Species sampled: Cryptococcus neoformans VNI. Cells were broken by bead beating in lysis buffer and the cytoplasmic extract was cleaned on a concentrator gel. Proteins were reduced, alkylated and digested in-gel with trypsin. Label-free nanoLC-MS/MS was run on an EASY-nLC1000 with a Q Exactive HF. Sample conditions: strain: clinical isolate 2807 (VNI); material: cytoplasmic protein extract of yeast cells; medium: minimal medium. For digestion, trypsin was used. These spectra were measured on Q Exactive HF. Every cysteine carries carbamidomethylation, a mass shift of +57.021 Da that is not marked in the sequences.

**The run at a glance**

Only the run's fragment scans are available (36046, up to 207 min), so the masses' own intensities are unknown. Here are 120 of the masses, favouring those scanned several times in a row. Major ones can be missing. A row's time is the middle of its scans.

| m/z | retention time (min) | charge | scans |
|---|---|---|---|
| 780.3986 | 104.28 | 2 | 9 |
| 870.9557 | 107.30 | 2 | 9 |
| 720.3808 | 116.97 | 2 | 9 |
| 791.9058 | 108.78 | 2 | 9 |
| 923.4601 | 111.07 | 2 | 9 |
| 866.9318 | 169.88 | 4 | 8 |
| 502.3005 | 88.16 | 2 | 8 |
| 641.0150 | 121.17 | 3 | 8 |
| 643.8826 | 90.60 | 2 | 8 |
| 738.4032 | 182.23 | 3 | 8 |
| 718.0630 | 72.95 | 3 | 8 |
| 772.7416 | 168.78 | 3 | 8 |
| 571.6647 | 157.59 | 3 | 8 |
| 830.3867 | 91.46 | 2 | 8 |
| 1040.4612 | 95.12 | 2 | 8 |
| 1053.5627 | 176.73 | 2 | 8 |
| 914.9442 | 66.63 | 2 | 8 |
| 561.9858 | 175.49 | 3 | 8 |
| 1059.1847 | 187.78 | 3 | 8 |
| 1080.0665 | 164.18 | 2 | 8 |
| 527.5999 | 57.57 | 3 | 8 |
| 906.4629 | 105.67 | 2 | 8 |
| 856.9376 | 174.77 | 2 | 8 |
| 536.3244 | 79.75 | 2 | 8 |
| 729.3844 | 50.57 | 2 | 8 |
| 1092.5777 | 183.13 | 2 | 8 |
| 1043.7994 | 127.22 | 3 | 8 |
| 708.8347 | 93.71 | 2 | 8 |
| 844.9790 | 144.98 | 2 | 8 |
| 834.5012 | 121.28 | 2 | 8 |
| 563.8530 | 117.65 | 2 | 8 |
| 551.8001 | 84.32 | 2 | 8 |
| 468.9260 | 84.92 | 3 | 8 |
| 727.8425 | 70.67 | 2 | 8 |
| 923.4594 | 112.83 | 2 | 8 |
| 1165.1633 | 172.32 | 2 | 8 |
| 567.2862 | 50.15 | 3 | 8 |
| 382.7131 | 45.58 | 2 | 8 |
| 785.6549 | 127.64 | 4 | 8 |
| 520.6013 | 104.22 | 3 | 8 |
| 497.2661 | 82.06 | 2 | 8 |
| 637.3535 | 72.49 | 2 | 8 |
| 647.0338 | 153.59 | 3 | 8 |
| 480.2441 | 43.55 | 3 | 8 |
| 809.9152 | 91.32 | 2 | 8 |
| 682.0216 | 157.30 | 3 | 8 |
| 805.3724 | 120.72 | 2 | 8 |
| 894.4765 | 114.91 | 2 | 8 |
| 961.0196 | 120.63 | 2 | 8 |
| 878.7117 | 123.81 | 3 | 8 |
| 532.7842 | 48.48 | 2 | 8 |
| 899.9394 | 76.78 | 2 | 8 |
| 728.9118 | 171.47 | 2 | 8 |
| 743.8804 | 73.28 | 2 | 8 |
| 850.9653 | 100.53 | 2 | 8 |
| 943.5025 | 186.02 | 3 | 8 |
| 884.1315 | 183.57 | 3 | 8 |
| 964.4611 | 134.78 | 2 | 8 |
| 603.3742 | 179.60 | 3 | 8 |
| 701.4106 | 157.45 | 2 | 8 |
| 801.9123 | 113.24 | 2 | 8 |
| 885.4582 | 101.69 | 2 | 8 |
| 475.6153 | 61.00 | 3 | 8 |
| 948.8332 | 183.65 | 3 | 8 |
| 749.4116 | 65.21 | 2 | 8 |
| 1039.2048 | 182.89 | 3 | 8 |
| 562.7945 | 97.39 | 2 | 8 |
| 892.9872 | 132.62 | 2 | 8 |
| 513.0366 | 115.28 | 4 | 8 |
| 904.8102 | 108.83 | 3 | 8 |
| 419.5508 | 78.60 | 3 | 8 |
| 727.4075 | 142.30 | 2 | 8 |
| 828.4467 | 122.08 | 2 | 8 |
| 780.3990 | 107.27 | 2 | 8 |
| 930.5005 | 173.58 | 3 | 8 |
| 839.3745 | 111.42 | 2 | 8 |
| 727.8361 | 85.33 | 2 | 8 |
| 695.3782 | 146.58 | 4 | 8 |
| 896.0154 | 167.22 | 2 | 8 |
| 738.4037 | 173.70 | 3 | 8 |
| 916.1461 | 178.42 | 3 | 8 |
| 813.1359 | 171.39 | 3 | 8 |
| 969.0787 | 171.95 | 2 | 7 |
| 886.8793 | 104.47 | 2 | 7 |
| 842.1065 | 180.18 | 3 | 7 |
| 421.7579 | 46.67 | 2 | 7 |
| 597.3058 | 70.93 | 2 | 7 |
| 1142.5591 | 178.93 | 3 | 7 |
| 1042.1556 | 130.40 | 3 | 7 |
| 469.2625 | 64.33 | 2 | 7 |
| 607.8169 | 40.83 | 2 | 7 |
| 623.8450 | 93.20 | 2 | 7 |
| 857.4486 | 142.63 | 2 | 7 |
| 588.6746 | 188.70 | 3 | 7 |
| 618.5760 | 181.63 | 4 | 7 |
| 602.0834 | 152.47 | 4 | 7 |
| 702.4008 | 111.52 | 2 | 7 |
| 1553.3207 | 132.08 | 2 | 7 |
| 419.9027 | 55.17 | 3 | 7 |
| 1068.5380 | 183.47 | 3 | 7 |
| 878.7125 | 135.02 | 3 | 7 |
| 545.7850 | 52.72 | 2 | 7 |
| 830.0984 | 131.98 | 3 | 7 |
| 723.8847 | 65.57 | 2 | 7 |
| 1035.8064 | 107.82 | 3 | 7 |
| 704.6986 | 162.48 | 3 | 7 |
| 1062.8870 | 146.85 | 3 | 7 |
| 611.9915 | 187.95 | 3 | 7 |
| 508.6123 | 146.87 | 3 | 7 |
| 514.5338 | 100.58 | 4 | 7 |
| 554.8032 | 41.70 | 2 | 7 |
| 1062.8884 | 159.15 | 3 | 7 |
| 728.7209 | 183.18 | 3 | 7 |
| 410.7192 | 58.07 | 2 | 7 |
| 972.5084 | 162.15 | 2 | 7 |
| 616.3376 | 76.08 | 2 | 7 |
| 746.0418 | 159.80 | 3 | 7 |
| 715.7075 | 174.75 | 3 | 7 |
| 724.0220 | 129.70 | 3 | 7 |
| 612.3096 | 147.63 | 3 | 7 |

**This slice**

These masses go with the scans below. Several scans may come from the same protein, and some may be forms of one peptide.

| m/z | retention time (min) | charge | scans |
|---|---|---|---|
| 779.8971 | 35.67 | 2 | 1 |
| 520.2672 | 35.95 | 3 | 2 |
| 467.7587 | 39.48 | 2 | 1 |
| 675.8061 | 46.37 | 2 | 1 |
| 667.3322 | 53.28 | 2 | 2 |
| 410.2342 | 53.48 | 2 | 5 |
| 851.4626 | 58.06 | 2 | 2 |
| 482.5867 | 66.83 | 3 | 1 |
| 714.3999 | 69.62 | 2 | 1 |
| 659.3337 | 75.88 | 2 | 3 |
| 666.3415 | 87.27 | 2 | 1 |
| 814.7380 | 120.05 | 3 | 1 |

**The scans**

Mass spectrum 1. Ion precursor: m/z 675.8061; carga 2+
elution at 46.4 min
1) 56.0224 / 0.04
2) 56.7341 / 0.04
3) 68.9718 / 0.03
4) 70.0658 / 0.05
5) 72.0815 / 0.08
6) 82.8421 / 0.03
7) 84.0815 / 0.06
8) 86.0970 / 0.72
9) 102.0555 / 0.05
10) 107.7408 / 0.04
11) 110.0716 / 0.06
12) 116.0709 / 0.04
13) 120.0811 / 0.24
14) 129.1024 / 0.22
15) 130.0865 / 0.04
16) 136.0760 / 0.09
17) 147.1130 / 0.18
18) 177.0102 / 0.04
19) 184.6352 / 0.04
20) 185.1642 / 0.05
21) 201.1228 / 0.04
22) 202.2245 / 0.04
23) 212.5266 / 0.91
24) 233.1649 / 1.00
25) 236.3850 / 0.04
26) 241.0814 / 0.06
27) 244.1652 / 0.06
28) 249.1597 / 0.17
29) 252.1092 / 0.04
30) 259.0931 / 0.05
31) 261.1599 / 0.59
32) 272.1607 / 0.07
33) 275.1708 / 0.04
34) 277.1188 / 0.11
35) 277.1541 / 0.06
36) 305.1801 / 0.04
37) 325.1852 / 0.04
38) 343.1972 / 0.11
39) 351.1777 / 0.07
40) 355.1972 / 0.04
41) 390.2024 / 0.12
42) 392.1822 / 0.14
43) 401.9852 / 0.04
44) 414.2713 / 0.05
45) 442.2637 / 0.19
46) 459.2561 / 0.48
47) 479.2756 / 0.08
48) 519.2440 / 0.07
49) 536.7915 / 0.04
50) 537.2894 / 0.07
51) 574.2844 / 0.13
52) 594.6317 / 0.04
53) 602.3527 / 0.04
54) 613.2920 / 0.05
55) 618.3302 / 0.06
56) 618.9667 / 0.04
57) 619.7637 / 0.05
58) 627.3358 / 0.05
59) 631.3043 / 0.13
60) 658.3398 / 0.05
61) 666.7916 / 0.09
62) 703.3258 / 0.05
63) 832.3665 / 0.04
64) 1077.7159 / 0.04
Candidate peptides:
#1 LFEEEEDPSQK	0.99
Peak labels: 233.1649 is a2 | 86.0970 is imm. L/I | 261.1599 is b2 | 459.2561 is y4 | 120.0811 is imm. F | 129.1024 is y1-H2O | 147.1130 is y1 | 574.2844 is y5 | 390.2024 is b3 | 277.1188 is internal FE | 519.2440 is b4 | 84.0815 is imm. K-NH3 | 241.0814 is internal EE-H2O | 703.3258 is y6 | 70.0658 is imm. P | 102.0555 is imm. E | 259.0931 is internal EE | 832.3665 is y7 | 130.0865 is y1-NH3 | 275.1708 is y2

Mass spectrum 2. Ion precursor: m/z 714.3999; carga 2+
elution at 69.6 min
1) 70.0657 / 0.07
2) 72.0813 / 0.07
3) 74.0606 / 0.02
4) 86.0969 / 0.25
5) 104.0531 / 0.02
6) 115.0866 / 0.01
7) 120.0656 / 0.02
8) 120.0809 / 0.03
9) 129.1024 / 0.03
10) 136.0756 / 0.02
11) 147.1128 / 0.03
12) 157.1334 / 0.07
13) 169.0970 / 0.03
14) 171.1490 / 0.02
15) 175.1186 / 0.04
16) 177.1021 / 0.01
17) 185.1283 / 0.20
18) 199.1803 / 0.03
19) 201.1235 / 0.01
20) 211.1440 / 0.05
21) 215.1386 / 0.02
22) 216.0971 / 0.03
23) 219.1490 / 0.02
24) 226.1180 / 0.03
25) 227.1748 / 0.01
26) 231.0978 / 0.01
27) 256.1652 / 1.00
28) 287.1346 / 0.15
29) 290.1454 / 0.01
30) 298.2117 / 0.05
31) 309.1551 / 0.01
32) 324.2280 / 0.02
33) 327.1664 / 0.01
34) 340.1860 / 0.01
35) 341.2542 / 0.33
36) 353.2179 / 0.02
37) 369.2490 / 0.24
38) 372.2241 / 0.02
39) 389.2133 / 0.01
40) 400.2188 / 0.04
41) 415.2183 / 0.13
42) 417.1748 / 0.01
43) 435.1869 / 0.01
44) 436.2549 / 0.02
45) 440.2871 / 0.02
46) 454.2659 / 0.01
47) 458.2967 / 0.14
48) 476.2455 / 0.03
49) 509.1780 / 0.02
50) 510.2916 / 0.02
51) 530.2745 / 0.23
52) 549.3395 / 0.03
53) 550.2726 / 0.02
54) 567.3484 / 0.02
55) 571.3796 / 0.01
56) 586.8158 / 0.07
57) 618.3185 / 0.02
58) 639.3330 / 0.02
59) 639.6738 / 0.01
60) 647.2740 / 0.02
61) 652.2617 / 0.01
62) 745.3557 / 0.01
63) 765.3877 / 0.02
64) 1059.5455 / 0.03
Candidate peptides:
#1 IAALPASSQLSVDR	0.99
Peak labels: 256.1652 is b3 | 341.2542 is a4 | 86.0969 is imm. L/I | 369.2490 is b4 | 530.2745 is y10++ | 185.1283 is b2 | 415.2183 is internal LSVD | 157.1334 is a2 | 72.0813 is imm. V | 70.0657 is imm. P | 586.8158 is y11++ | 211.1440 is internal LP | 175.1186 is y1 | 169.0970 is internal PA | 1059.5455 is y10 | 216.0971 is internal SQ | 476.2455 is y4 | 353.2179 is internal AALP | 389.2133 is y3 | 290.1454 is y2 | 201.1235 is internal LS

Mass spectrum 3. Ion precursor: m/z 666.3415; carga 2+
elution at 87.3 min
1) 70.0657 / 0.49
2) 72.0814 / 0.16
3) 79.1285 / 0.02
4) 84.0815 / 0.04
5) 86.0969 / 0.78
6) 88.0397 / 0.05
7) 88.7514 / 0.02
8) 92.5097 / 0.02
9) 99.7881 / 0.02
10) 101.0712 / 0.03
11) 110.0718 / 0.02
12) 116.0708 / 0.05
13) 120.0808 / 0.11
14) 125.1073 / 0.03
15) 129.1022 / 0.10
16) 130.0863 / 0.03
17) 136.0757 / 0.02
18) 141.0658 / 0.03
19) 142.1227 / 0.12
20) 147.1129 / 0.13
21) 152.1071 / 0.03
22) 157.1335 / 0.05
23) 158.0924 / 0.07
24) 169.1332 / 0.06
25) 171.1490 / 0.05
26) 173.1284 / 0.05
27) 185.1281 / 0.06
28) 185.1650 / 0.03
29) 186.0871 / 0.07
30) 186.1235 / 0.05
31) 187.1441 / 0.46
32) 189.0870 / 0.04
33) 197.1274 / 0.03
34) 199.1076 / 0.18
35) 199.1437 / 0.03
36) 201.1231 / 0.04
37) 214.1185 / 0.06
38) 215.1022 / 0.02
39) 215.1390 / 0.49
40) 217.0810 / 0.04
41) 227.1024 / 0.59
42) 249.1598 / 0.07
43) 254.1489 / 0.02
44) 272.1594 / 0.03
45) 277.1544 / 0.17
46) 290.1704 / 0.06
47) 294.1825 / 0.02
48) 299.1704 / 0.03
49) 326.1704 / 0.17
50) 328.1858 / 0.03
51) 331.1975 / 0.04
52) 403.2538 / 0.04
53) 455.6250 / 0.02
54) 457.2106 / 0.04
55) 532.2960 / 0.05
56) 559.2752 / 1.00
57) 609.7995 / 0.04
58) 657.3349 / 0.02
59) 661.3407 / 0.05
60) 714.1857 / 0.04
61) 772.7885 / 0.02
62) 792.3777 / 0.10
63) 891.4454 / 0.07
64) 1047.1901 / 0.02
Candidate peptides:
#1 LTPEVMEEIE[Methyl]K	0.90
Peak labels: 559.2752 is y9++ | 86.0969 is imm. L/I | 227.1024 is internal PE | 70.0657 is imm. P | 215.1390 is b2 | 187.1441 is a2 | 199.1076 is internal TP | 326.1704 is internal PEV | 72.0814 is imm. V | 147.1129 is y1 | 129.1022 is y1-H2O | 792.3777 is y6 | 891.4454 is y7 | 290.1704 is y2 | 661.3407 is y5 | 532.2960 is y4 | 457.2106 is internal PEVM | 84.0815 is imm. K-NH3 | 403.2538 is y3 | 609.7995 is y10++ | 272.1594 is y2-H2O | 130.0863 is y1-NH3 | 197.1274 is b2-H2O | 657.3349 is precursor-H2O++ | 294.1825 is b3-H2O

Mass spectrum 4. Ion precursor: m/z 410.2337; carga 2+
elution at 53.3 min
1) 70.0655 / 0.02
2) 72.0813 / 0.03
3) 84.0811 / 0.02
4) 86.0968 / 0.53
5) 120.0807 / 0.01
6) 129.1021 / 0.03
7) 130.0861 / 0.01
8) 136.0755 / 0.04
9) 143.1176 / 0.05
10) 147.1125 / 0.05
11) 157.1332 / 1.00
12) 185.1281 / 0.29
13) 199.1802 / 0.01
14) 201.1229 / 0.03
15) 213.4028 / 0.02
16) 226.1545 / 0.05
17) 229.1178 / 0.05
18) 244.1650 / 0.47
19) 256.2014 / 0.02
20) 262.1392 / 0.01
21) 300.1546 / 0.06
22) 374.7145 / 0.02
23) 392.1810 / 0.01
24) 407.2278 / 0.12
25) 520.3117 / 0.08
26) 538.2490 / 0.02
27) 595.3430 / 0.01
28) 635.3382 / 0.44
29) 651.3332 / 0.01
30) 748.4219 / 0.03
Candidate peptides:
#1 ALDIYPK	0.99
Peak labels: 157.1332 is a2 | 86.0968 is imm. L/I | 244.1650 is y2 | 635.3382 is y5 | 185.1281 is b2 | 407.2278 is y3 | 520.3117 is y4 | 300.1546 is b3 | 229.1178 is internal LD | 226.1545 is y2-H2O | 147.1125 is y1 | 136.0755 is imm. Y | 129.1021 is y1-H2O | 748.4219 is y6 | 201.1229 is internal LD-CO | 84.0811 is imm. K-NH3 | 374.7145 is y6++ | 70.0655 is imm. P | 392.1810 is internal DIY | 130.0861 is y1-NH3

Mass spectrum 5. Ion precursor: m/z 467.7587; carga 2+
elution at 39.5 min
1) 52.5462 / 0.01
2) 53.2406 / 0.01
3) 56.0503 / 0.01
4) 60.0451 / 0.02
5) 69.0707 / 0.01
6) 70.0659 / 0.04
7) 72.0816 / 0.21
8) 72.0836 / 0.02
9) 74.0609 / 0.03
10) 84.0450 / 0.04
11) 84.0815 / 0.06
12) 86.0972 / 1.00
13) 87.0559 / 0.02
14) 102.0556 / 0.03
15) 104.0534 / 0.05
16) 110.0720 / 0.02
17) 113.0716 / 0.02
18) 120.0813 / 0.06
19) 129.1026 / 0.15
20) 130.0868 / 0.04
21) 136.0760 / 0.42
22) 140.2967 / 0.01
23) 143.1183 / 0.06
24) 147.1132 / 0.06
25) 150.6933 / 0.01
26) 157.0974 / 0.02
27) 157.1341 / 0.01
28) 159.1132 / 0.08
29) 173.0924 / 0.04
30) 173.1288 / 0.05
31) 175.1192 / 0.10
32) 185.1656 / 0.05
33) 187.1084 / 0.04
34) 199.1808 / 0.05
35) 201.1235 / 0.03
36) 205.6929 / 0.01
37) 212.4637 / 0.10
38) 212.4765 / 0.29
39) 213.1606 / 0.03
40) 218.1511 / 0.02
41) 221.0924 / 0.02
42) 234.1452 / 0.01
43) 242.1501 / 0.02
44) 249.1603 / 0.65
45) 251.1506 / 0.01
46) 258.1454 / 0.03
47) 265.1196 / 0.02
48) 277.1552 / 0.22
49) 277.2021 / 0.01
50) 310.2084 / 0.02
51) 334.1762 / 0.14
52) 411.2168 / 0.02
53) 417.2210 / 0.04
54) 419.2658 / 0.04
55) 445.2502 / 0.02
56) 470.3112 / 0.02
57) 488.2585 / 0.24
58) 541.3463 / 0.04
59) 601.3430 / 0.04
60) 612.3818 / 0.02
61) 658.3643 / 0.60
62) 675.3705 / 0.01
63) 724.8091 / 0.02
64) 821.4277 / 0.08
Candidate peptides:
#1 IYGIANQR	0.99
Peak labels: 86.0972 is imm. L/I | 249.1603 is a2 | 658.3643 is y6 | 136.0760 is imm. Y | 488.2585 is y4 | 277.1552 is b2 | 334.1762 is b3 | 175.1192 is y1 | 821.4277 is y7 | 601.3430 is y5 | 84.0450 is imm. Q-NH3 | 417.2210 is y3 | 242.1501 is internal GIA | 221.0924 is internal YG | 87.0559 is imm. N | 411.2168 is y7++

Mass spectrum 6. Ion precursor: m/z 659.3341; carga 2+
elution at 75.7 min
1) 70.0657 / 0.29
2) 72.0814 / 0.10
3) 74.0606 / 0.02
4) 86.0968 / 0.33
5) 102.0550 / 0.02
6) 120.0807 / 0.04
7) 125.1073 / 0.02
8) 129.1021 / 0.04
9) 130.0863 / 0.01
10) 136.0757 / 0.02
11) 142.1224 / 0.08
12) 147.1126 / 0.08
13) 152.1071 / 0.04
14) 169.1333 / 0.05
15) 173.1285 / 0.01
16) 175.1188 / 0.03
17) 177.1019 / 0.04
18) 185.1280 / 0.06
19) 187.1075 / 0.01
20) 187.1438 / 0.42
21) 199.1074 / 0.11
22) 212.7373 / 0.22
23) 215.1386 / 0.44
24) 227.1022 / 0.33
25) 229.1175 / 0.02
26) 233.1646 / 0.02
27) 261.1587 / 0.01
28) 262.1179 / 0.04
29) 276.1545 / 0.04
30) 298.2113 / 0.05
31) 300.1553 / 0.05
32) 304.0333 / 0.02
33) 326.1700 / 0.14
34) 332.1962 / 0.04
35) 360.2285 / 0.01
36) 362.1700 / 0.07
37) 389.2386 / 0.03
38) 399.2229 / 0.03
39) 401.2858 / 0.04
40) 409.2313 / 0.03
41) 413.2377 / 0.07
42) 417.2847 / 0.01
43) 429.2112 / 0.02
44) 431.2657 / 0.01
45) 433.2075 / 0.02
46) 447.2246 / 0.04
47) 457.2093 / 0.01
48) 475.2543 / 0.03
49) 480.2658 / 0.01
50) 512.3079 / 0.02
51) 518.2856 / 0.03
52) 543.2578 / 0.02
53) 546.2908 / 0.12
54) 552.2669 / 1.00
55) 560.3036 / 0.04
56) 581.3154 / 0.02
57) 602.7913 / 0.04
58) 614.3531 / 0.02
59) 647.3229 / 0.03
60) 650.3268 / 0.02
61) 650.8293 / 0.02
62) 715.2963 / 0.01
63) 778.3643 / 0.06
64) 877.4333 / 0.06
Against scan 3, the neutral mass is about 14.01 Da lighter. Shared peaks include that scan's b2 and y1. Shifted by that mass: scan 3's y2 to 276.1545, y3 to 389.2386, y4 to 518.2856, y5 to 647.3229, y6 to 778.3643.
Candidate peptides:
#1 LTPEVMEEIEK	0.99
Peak labels: 552.2669 is y9++ | 215.1386 is b2 | 187.1438 is a2 | 86.0968 is imm. L/I | 227.1022 is internal PE | 70.0657 is imm. P | 326.1700 is internal PEV | 199.1074 is internal TP | 72.0814 is imm. V | 147.1126 is y1 | 778.3643 is y6 | 877.4333 is y7 | 129.1021 is y1-H2O | 276.1545 is y2 | 602.7913 is y10++ | 647.3229 is y5 | 389.2386 is y3 | 518.2856 is y4 | 650.8293 is precursor-H2O++ 13C | 102.0550 is imm. E | 543.2578 is y9-H2O++ | 650.3268 is precursor-H2O++ | 229.1175 is internal EV | 74.0606 is imm. T | 715.2963 is internal PEVMEE | 130.0863 is y1-NH3 | 457.2093 is internal PEVM

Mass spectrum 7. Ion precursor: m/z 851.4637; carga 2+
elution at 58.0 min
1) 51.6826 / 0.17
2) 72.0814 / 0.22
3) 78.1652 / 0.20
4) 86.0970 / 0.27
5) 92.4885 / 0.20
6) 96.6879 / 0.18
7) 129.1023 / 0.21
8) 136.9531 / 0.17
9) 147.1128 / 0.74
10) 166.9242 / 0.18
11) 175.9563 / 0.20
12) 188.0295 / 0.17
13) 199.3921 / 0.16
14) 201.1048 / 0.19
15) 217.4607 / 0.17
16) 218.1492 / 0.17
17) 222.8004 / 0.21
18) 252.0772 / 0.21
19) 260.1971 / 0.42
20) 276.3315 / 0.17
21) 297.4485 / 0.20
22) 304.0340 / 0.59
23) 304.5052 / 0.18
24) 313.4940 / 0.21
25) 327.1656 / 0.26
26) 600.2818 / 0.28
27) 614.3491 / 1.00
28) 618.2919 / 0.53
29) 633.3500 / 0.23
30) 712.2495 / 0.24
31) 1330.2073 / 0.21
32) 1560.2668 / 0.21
Candidate peptides:
#1 GVSTCILGATKPEQIK	0.90
Peak labels: 614.3491 is y5 | 147.1128 is y1 | 618.2919 is b6 | 260.1971 is y2 | 600.2818 is b6-H2O | 86.0970 is imm. L/I | 327.1656 is b4-H2O | 72.0814 is imm. V | 129.1023 is a2

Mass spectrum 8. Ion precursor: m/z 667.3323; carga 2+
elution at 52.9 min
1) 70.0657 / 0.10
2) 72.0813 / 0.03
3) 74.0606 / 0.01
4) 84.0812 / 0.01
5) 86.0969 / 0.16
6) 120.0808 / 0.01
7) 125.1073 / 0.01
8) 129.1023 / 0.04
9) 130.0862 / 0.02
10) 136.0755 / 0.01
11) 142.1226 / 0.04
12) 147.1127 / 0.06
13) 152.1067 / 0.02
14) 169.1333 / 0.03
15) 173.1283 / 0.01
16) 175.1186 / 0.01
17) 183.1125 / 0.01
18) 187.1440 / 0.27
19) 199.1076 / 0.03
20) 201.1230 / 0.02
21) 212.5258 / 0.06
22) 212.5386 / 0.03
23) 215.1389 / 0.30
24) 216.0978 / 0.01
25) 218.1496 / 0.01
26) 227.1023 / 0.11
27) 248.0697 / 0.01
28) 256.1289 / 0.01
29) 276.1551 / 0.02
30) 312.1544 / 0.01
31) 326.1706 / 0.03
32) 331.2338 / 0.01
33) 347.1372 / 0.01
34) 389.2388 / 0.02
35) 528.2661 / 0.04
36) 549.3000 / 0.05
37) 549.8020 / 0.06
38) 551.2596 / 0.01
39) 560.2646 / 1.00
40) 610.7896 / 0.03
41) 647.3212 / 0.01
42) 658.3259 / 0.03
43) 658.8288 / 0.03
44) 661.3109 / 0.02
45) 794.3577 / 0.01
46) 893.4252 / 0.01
Compared with scan 6, this peptide measures about 16.00 Da heavier. Recurring here: scan 6's b2, y1, y2, y3 and y5. Shifted by that mass, divided by the ion's charge: scan 6's y6 to 794.3577, y7 to 893.4252, y9++ to 560.2646, y10++ to 610.7896.
Candidate peptides:
#1 LTPEVM[Oxidation]EEIEK	0.99
Peak labels: 560.2646 is y9++ | 215.1389 is b2 | 187.1440 is a2 | 86.0969 is imm. L/I | 227.1023 is internal PE | 70.0657 is imm. P | 147.1127 is y1 | 528.2661 is y9-CH4SO++ | 129.1023 is y1-H2O | 610.7896 is y10++ | 658.8288 is precursor-H2O++ 13C | 199.1076 is internal TP | 326.1706 is internal PEV | 72.0813 is imm. V | 658.3259 is precursor-H2O++ | 276.1551 is y2 | 130.0862 is y1-NH3 | 389.2388 is y3 | 794.3577 is y6 | 84.0812 is imm. K-NH3 | 551.2596 is y9-H2O++ | 74.0606 is imm. T | 893.4252 is y7 | 647.3212 is y5

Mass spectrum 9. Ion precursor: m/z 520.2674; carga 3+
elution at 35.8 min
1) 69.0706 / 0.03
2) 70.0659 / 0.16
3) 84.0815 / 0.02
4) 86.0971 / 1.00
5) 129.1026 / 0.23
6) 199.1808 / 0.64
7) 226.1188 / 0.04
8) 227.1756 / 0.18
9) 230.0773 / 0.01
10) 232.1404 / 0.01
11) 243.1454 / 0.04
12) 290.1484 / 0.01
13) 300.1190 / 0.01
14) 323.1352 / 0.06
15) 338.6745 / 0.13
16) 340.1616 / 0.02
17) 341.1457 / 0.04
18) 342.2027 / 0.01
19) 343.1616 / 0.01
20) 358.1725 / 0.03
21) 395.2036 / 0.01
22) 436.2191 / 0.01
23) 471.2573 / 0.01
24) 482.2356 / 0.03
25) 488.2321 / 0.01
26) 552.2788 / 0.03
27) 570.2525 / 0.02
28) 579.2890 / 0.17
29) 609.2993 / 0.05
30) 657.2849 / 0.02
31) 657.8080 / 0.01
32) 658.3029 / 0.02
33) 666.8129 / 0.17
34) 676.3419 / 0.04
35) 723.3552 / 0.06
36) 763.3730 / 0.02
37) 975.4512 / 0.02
Candidate peptides:
#1 IIDNKPDSPPSYGR	0.99
Peak labels: 86.0971 is imm. L/I | 199.1808 is a2 | 227.1756 is b2 | 579.2890 is y5 | 666.8129 is y12++ | 70.0659 is imm. P | 338.6745 is y6++ | 723.3552 is y13++ | 609.2993 is y11++ | 243.1454 is internal NK | 676.3419 is y6 | 482.2356 is y4 | 358.1725 is internal DNK | 552.2788 is y10++ | 763.3730 is y7 | 975.4512 is y9 | 658.3029 is y12-NH3++ | 84.0815 is imm. K-NH3 | 290.1484 is y5++ | 395.2036 is y3 | 230.0773 is internal DN | 232.1404 is y2 | 343.1616 is internal IDN | 657.8080 is y12-H2O++ | 471.2573 is internal IDNK | 342.2027 is b3 | 300.1190 is internal PDS | 488.2321 is y9++

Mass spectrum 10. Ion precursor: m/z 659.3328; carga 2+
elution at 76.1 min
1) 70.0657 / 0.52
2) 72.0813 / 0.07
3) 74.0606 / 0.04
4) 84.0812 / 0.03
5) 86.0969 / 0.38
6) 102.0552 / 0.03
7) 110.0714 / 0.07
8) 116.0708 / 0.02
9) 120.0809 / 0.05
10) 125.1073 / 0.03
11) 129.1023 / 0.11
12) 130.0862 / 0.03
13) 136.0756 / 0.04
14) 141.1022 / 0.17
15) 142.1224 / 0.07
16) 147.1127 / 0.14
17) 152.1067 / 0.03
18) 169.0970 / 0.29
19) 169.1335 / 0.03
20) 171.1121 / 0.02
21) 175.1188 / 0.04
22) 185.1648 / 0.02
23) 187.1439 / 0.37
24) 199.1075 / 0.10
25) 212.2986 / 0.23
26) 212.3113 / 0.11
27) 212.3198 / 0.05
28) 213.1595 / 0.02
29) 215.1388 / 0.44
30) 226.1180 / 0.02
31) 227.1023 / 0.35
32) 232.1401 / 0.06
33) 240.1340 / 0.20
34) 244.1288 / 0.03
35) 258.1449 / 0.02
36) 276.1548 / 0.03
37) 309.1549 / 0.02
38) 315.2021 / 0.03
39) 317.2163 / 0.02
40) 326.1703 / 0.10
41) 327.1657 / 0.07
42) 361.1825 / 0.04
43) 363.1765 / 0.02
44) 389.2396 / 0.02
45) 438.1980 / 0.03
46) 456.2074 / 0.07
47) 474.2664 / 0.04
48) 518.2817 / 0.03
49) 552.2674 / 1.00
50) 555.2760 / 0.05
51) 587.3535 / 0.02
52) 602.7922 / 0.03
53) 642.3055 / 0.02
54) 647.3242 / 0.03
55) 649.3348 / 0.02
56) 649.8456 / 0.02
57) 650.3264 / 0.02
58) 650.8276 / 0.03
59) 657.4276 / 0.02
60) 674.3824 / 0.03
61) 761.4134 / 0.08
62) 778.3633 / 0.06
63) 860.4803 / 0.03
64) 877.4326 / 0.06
Same precursor as scan 6 and at about the same time. The peaks in common include that scan's y2, y3, y4, y5, y6, y7, y9++ and y10++.
Candidate peptides:
#1 LTPEVMEEIEK	0.99
Peak labels: 552.2674 is y9++ | 70.0657 is imm. P | 215.1388 is b2 | 86.0969 is imm. L/I | 187.1439 is a2 | 227.1023 is internal PE | 147.1127 is y1 | 129.1023 is y1-H2O | 326.1703 is internal PEV | 199.1075 is internal TP | 72.0813 is imm. V | 778.3633 is y6 | 877.4326 is y7 | 74.0606 is imm. T | 276.1548 is y2 | 647.3242 is y5 | 84.0812 is imm. K-NH3 | 602.7922 is y10++ | 102.0552 is imm. E | 650.8276 is precursor-H2O++ 13C | 130.0862 is y1-NH3 | 518.2817 is y4 | 258.1449 is y2-H2O | 389.2396 is y3 | 650.3264 is precursor-H2O++ | 171.1121 is internal TP-CO

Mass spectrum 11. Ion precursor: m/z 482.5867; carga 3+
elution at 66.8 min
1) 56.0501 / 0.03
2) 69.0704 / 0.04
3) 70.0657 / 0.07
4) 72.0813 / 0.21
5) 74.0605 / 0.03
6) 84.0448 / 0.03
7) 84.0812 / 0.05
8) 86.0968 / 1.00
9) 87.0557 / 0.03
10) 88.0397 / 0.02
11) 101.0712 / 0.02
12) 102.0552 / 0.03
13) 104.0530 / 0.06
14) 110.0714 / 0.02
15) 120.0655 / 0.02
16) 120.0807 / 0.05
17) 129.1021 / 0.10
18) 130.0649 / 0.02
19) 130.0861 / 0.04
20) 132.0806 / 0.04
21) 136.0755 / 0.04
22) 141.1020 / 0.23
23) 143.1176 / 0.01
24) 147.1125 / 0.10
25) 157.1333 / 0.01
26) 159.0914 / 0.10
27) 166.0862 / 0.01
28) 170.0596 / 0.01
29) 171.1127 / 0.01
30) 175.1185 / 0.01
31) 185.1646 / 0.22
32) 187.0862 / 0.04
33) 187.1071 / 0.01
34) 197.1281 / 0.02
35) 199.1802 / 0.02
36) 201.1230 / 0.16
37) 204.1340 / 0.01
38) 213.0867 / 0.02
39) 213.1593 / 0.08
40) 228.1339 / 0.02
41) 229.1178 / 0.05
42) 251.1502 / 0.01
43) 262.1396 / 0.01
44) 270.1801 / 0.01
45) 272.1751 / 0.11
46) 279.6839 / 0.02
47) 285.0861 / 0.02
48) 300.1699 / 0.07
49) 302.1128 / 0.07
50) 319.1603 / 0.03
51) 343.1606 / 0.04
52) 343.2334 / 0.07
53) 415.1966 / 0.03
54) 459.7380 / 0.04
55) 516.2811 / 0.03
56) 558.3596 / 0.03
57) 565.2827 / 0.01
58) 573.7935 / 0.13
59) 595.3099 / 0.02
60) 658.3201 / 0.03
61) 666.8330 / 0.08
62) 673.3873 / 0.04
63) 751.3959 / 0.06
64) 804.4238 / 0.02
Candidate peptides:
#1 IWDINMDSKPVK	0.99
Peak labels: 86.0968 is imm. L/I | 72.0813 is imm. V | 201.1230 is internal DI-CO | 573.7935 is y10++ | 272.1751 is a2 | 147.1125 is y1 | 159.0914 is imm. W | 129.1021 is y1-H2O | 666.8330 is y11++ | 343.2334 is y3 | 70.0657 is imm. P | 302.1128 is internal WD | 300.1699 is b2 | 104.0530 is imm. M | 229.1178 is internal DI | 84.0812 is imm. K-NH3 | 343.1606 is internal DIN | 673.3873 is y6 | 459.7380 is y8++ | 130.0861 is y1-NH3 | 558.3596 is y5 | 415.1966 is b3 | 516.2811 is y9++ | 658.3201 is y11-NH3++ | 74.0605 is y1++ | 87.0557 is imm. N | 88.0397 is imm. D | 228.1339 is internal IN | 197.1281 is internal PV | 279.6839 is y5++ | 804.4238 is y7 | 565.2827 is y10-NH3++

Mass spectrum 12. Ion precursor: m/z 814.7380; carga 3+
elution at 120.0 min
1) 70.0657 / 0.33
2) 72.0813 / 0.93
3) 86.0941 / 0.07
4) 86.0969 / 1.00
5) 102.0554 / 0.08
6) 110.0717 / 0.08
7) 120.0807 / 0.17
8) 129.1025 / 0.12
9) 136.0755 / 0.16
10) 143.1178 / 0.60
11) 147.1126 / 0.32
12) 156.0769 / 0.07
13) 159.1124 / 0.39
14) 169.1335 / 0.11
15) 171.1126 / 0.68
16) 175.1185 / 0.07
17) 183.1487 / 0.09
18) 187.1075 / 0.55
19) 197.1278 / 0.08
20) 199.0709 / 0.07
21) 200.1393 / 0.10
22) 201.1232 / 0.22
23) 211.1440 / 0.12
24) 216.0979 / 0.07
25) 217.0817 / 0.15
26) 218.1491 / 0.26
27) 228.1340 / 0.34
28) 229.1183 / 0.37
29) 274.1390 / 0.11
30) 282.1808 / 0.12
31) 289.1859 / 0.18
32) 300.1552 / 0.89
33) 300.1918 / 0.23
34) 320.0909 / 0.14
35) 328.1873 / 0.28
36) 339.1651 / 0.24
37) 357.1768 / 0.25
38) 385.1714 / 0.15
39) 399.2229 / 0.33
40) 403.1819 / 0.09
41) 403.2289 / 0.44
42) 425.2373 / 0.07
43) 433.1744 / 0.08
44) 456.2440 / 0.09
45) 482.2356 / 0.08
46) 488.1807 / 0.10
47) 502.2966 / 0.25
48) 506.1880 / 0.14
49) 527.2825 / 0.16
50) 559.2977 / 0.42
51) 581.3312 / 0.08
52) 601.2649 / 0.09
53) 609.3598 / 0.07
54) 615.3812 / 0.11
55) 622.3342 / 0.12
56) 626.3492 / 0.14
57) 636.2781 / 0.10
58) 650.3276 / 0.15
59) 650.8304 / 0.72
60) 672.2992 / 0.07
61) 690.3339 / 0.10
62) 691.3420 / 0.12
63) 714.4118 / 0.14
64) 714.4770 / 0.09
Candidate peptides: unknown

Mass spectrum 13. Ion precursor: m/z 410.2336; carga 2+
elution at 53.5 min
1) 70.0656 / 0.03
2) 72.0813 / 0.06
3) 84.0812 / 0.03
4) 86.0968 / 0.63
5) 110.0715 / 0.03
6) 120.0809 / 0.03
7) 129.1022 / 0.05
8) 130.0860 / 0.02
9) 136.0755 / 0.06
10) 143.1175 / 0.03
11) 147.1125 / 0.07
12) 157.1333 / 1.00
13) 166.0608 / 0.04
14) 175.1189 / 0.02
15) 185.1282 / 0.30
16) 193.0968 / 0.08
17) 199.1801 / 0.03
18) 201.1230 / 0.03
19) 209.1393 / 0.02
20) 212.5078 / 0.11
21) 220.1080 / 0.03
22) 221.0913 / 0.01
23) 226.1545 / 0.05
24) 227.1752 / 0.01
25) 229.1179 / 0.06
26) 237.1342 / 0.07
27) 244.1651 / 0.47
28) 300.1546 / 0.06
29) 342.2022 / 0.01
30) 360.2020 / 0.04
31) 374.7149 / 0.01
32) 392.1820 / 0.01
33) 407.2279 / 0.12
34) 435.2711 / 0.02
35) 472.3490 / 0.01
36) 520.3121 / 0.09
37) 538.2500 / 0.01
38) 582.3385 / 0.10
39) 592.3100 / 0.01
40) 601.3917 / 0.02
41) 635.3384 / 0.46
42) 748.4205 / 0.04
Same precursor as scan 4 and at about the same time. Shared peaks include scan 4's b3, y1, y2, y3, y4, y5, y6 and y6++.
Candidate peptides:
#1 ALDIYPK	0.99
Peak labels: 157.1333 is a2 | 86.0968 is imm. L/I | 244.1651 is y2 | 635.3384 is y5 | 185.1282 is b2 | 407.2279 is y3 | 520.3121 is y4 | 147.1125 is y1 | 136.0755 is imm. Y | 300.1546 is b3 | 229.1179 is internal LD | 129.1022 is y1-H2O | 226.1545 is y2-H2O | 748.4205 is y6 | 201.1230 is internal LD-CO | 84.0812 is imm. K-NH3 | 70.0656 is imm. P | 130.0860 is y1-NH3 | 342.2022 is internal LDI | 392.1820 is internal DIY | 374.7149 is y6++

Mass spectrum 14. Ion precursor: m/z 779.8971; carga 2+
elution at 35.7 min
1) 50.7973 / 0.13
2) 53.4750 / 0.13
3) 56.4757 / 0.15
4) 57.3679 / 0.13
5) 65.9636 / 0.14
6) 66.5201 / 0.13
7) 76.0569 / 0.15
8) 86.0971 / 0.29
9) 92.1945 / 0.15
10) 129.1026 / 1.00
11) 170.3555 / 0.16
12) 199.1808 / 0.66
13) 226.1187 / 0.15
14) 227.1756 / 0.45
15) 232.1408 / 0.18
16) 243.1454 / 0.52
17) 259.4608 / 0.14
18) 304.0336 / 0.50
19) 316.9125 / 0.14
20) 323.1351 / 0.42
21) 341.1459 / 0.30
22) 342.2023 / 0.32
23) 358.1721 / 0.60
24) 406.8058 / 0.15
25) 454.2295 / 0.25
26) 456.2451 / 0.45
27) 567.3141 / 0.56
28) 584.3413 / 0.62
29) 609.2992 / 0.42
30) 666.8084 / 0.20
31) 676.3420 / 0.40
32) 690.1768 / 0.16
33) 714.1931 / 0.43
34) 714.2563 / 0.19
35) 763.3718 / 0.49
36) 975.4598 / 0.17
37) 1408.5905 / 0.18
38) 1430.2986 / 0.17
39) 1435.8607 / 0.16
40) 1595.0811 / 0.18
The same neutral mass as scan 9, at another charge and at about the same time. Recurring here: scan 9's b2, b3, y2, y6, y7, y9, y11++ and y12++.
Candidate peptides:
#1 IIDNKPDSPPSYGR	0.99
Peak labels: 199.1808 is a2 | 584.3413 is b5 | 358.1721 is internal DNK | 567.3141 is b5-NH3 | 243.1454 is internal NK | 763.3718 is y7 | 227.1756 is b2 | 456.2451 is b4 | 609.2992 is y11++ | 676.3420 is y6 | 342.2023 is b3 | 86.0971 is imm. L/I | 666.8084 is y12++ | 232.1408 is y2 | 975.4598 is y9

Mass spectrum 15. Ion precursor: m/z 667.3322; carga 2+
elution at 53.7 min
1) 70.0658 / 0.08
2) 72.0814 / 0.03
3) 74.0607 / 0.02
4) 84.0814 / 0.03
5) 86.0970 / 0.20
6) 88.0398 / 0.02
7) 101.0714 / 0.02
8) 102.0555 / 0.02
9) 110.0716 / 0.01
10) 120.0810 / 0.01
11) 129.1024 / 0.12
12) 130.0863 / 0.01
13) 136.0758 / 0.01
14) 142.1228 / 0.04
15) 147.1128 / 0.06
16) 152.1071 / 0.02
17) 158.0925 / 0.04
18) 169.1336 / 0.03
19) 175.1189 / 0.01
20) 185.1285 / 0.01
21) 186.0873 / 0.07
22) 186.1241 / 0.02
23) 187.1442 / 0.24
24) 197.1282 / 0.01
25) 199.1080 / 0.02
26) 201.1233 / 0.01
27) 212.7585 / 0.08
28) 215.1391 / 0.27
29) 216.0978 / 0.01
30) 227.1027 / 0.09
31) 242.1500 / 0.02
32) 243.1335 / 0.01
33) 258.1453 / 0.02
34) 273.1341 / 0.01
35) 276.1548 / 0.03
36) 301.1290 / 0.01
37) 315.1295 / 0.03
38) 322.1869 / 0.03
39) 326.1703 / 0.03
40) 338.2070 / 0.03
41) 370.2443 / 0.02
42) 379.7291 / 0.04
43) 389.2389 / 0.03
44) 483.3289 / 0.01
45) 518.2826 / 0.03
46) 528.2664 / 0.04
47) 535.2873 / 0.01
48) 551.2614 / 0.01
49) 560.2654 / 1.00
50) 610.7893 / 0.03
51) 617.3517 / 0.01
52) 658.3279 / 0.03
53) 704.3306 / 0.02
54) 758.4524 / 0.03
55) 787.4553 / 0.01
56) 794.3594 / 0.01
The same precursor as scan 8. Shared peaks include scan 8's b2, y1, y2, y3, y6, y9++ and y10++.
Candidate peptides:
#1 LTPEVM[Oxidation]EEIEK	0.99
Peak labels: 560.2654 is y9++ | 215.1391 is b2 | 187.1442 is a2 | 86.0970 is imm. L/I | 129.1024 is y1-H2O | 227.1027 is internal PE | 70.0658 is imm. P | 147.1128 is y1 | 528.2664 is y9-CH4SO++ | 72.0814 is imm. V | 276.1548 is y2 | 518.2826 is y4 | 389.2389 is y3 | 84.0814 is imm. K-NH3 | 326.1703 is internal PEV | 610.7893 is y10++ | 658.3279 is precursor-H2O++ | 199.1080 is internal TP | 74.0607 is imm. T | 102.0555 is imm. E | 258.1453 is y2-H2O | 243.1335 is internal EI | 130.0863 is y1-NH3 | 794.3594 is y6 | 551.2614 is y9-H2O++ | 197.1282 is b2-H2O

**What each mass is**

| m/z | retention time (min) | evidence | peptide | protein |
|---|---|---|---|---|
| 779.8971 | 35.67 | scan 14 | IIDNKPDSPPSYGR | Voltage-gated potassium channel protein beta-2 subunit (J9VR76) |
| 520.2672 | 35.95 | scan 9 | IIDNKPDSPPSYGR | Voltage-gated potassium channel protein beta-2 subunit (J9VR76) |
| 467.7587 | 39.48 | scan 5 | IYGIANQR | Pentafunctional AROM polypeptide (J9VIG8) |
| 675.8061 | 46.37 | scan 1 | LFEEEEDPSQK | Protein phosphatase PP2A regulatory subunit B (J9VP16) |
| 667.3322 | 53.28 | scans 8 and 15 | LTPEVM[Oxidation]EEIEK | Voltage-gated potassium channel protein beta-2 subunit (J9VR76) |
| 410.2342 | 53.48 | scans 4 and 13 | ALDIYPK | Voltage-gated potassium channel protein beta-2 subunit (J9VR76) |
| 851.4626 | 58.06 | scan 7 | GVSTCILGATKPEQIK | Voltage-gated potassium channel protein beta-2 subunit (J9VR76) |
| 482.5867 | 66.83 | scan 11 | IWDINMDSKPVK | Protein phosphatase PP2A regulatory subunit B (J9VP16) |
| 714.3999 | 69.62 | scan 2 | IAALPASSQLSVDR | Pentafunctional AROM polypeptide (J9VIG8) |
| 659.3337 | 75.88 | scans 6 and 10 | LTPEVMEEIEK | Voltage-gated potassium channel protein beta-2 subunit (J9VR76) |
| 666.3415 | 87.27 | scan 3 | LTPEVMEEIE[Methyl]K | Voltage-gated potassium channel protein beta-2 subunit (J9VR76) |
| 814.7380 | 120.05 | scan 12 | unknown | - |

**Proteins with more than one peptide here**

- Scans 1 and 11: 2 peptides of Protein phosphatase PP2A regulatory subunit B (CNAG_06696, J9VP16). These scans cover residues 262-272 and 304-315 of its 437 residues.
- Scans 2 and 5: 2 peptides of Pentafunctional AROM polypeptide (CNAG_03701, J9VIG8). These scans cover residues 341-354 and 765-772 of its 1611 residues.
- Scans 3, 4, 6, 7, 8, 9, 10, 13, 14 and 15: 4 peptides of Voltage-gated potassium channel protein beta-2 subunit (CNAG_04209, J9VR76). These scans cover residues 296-311 and 316-347 of its 355 residues.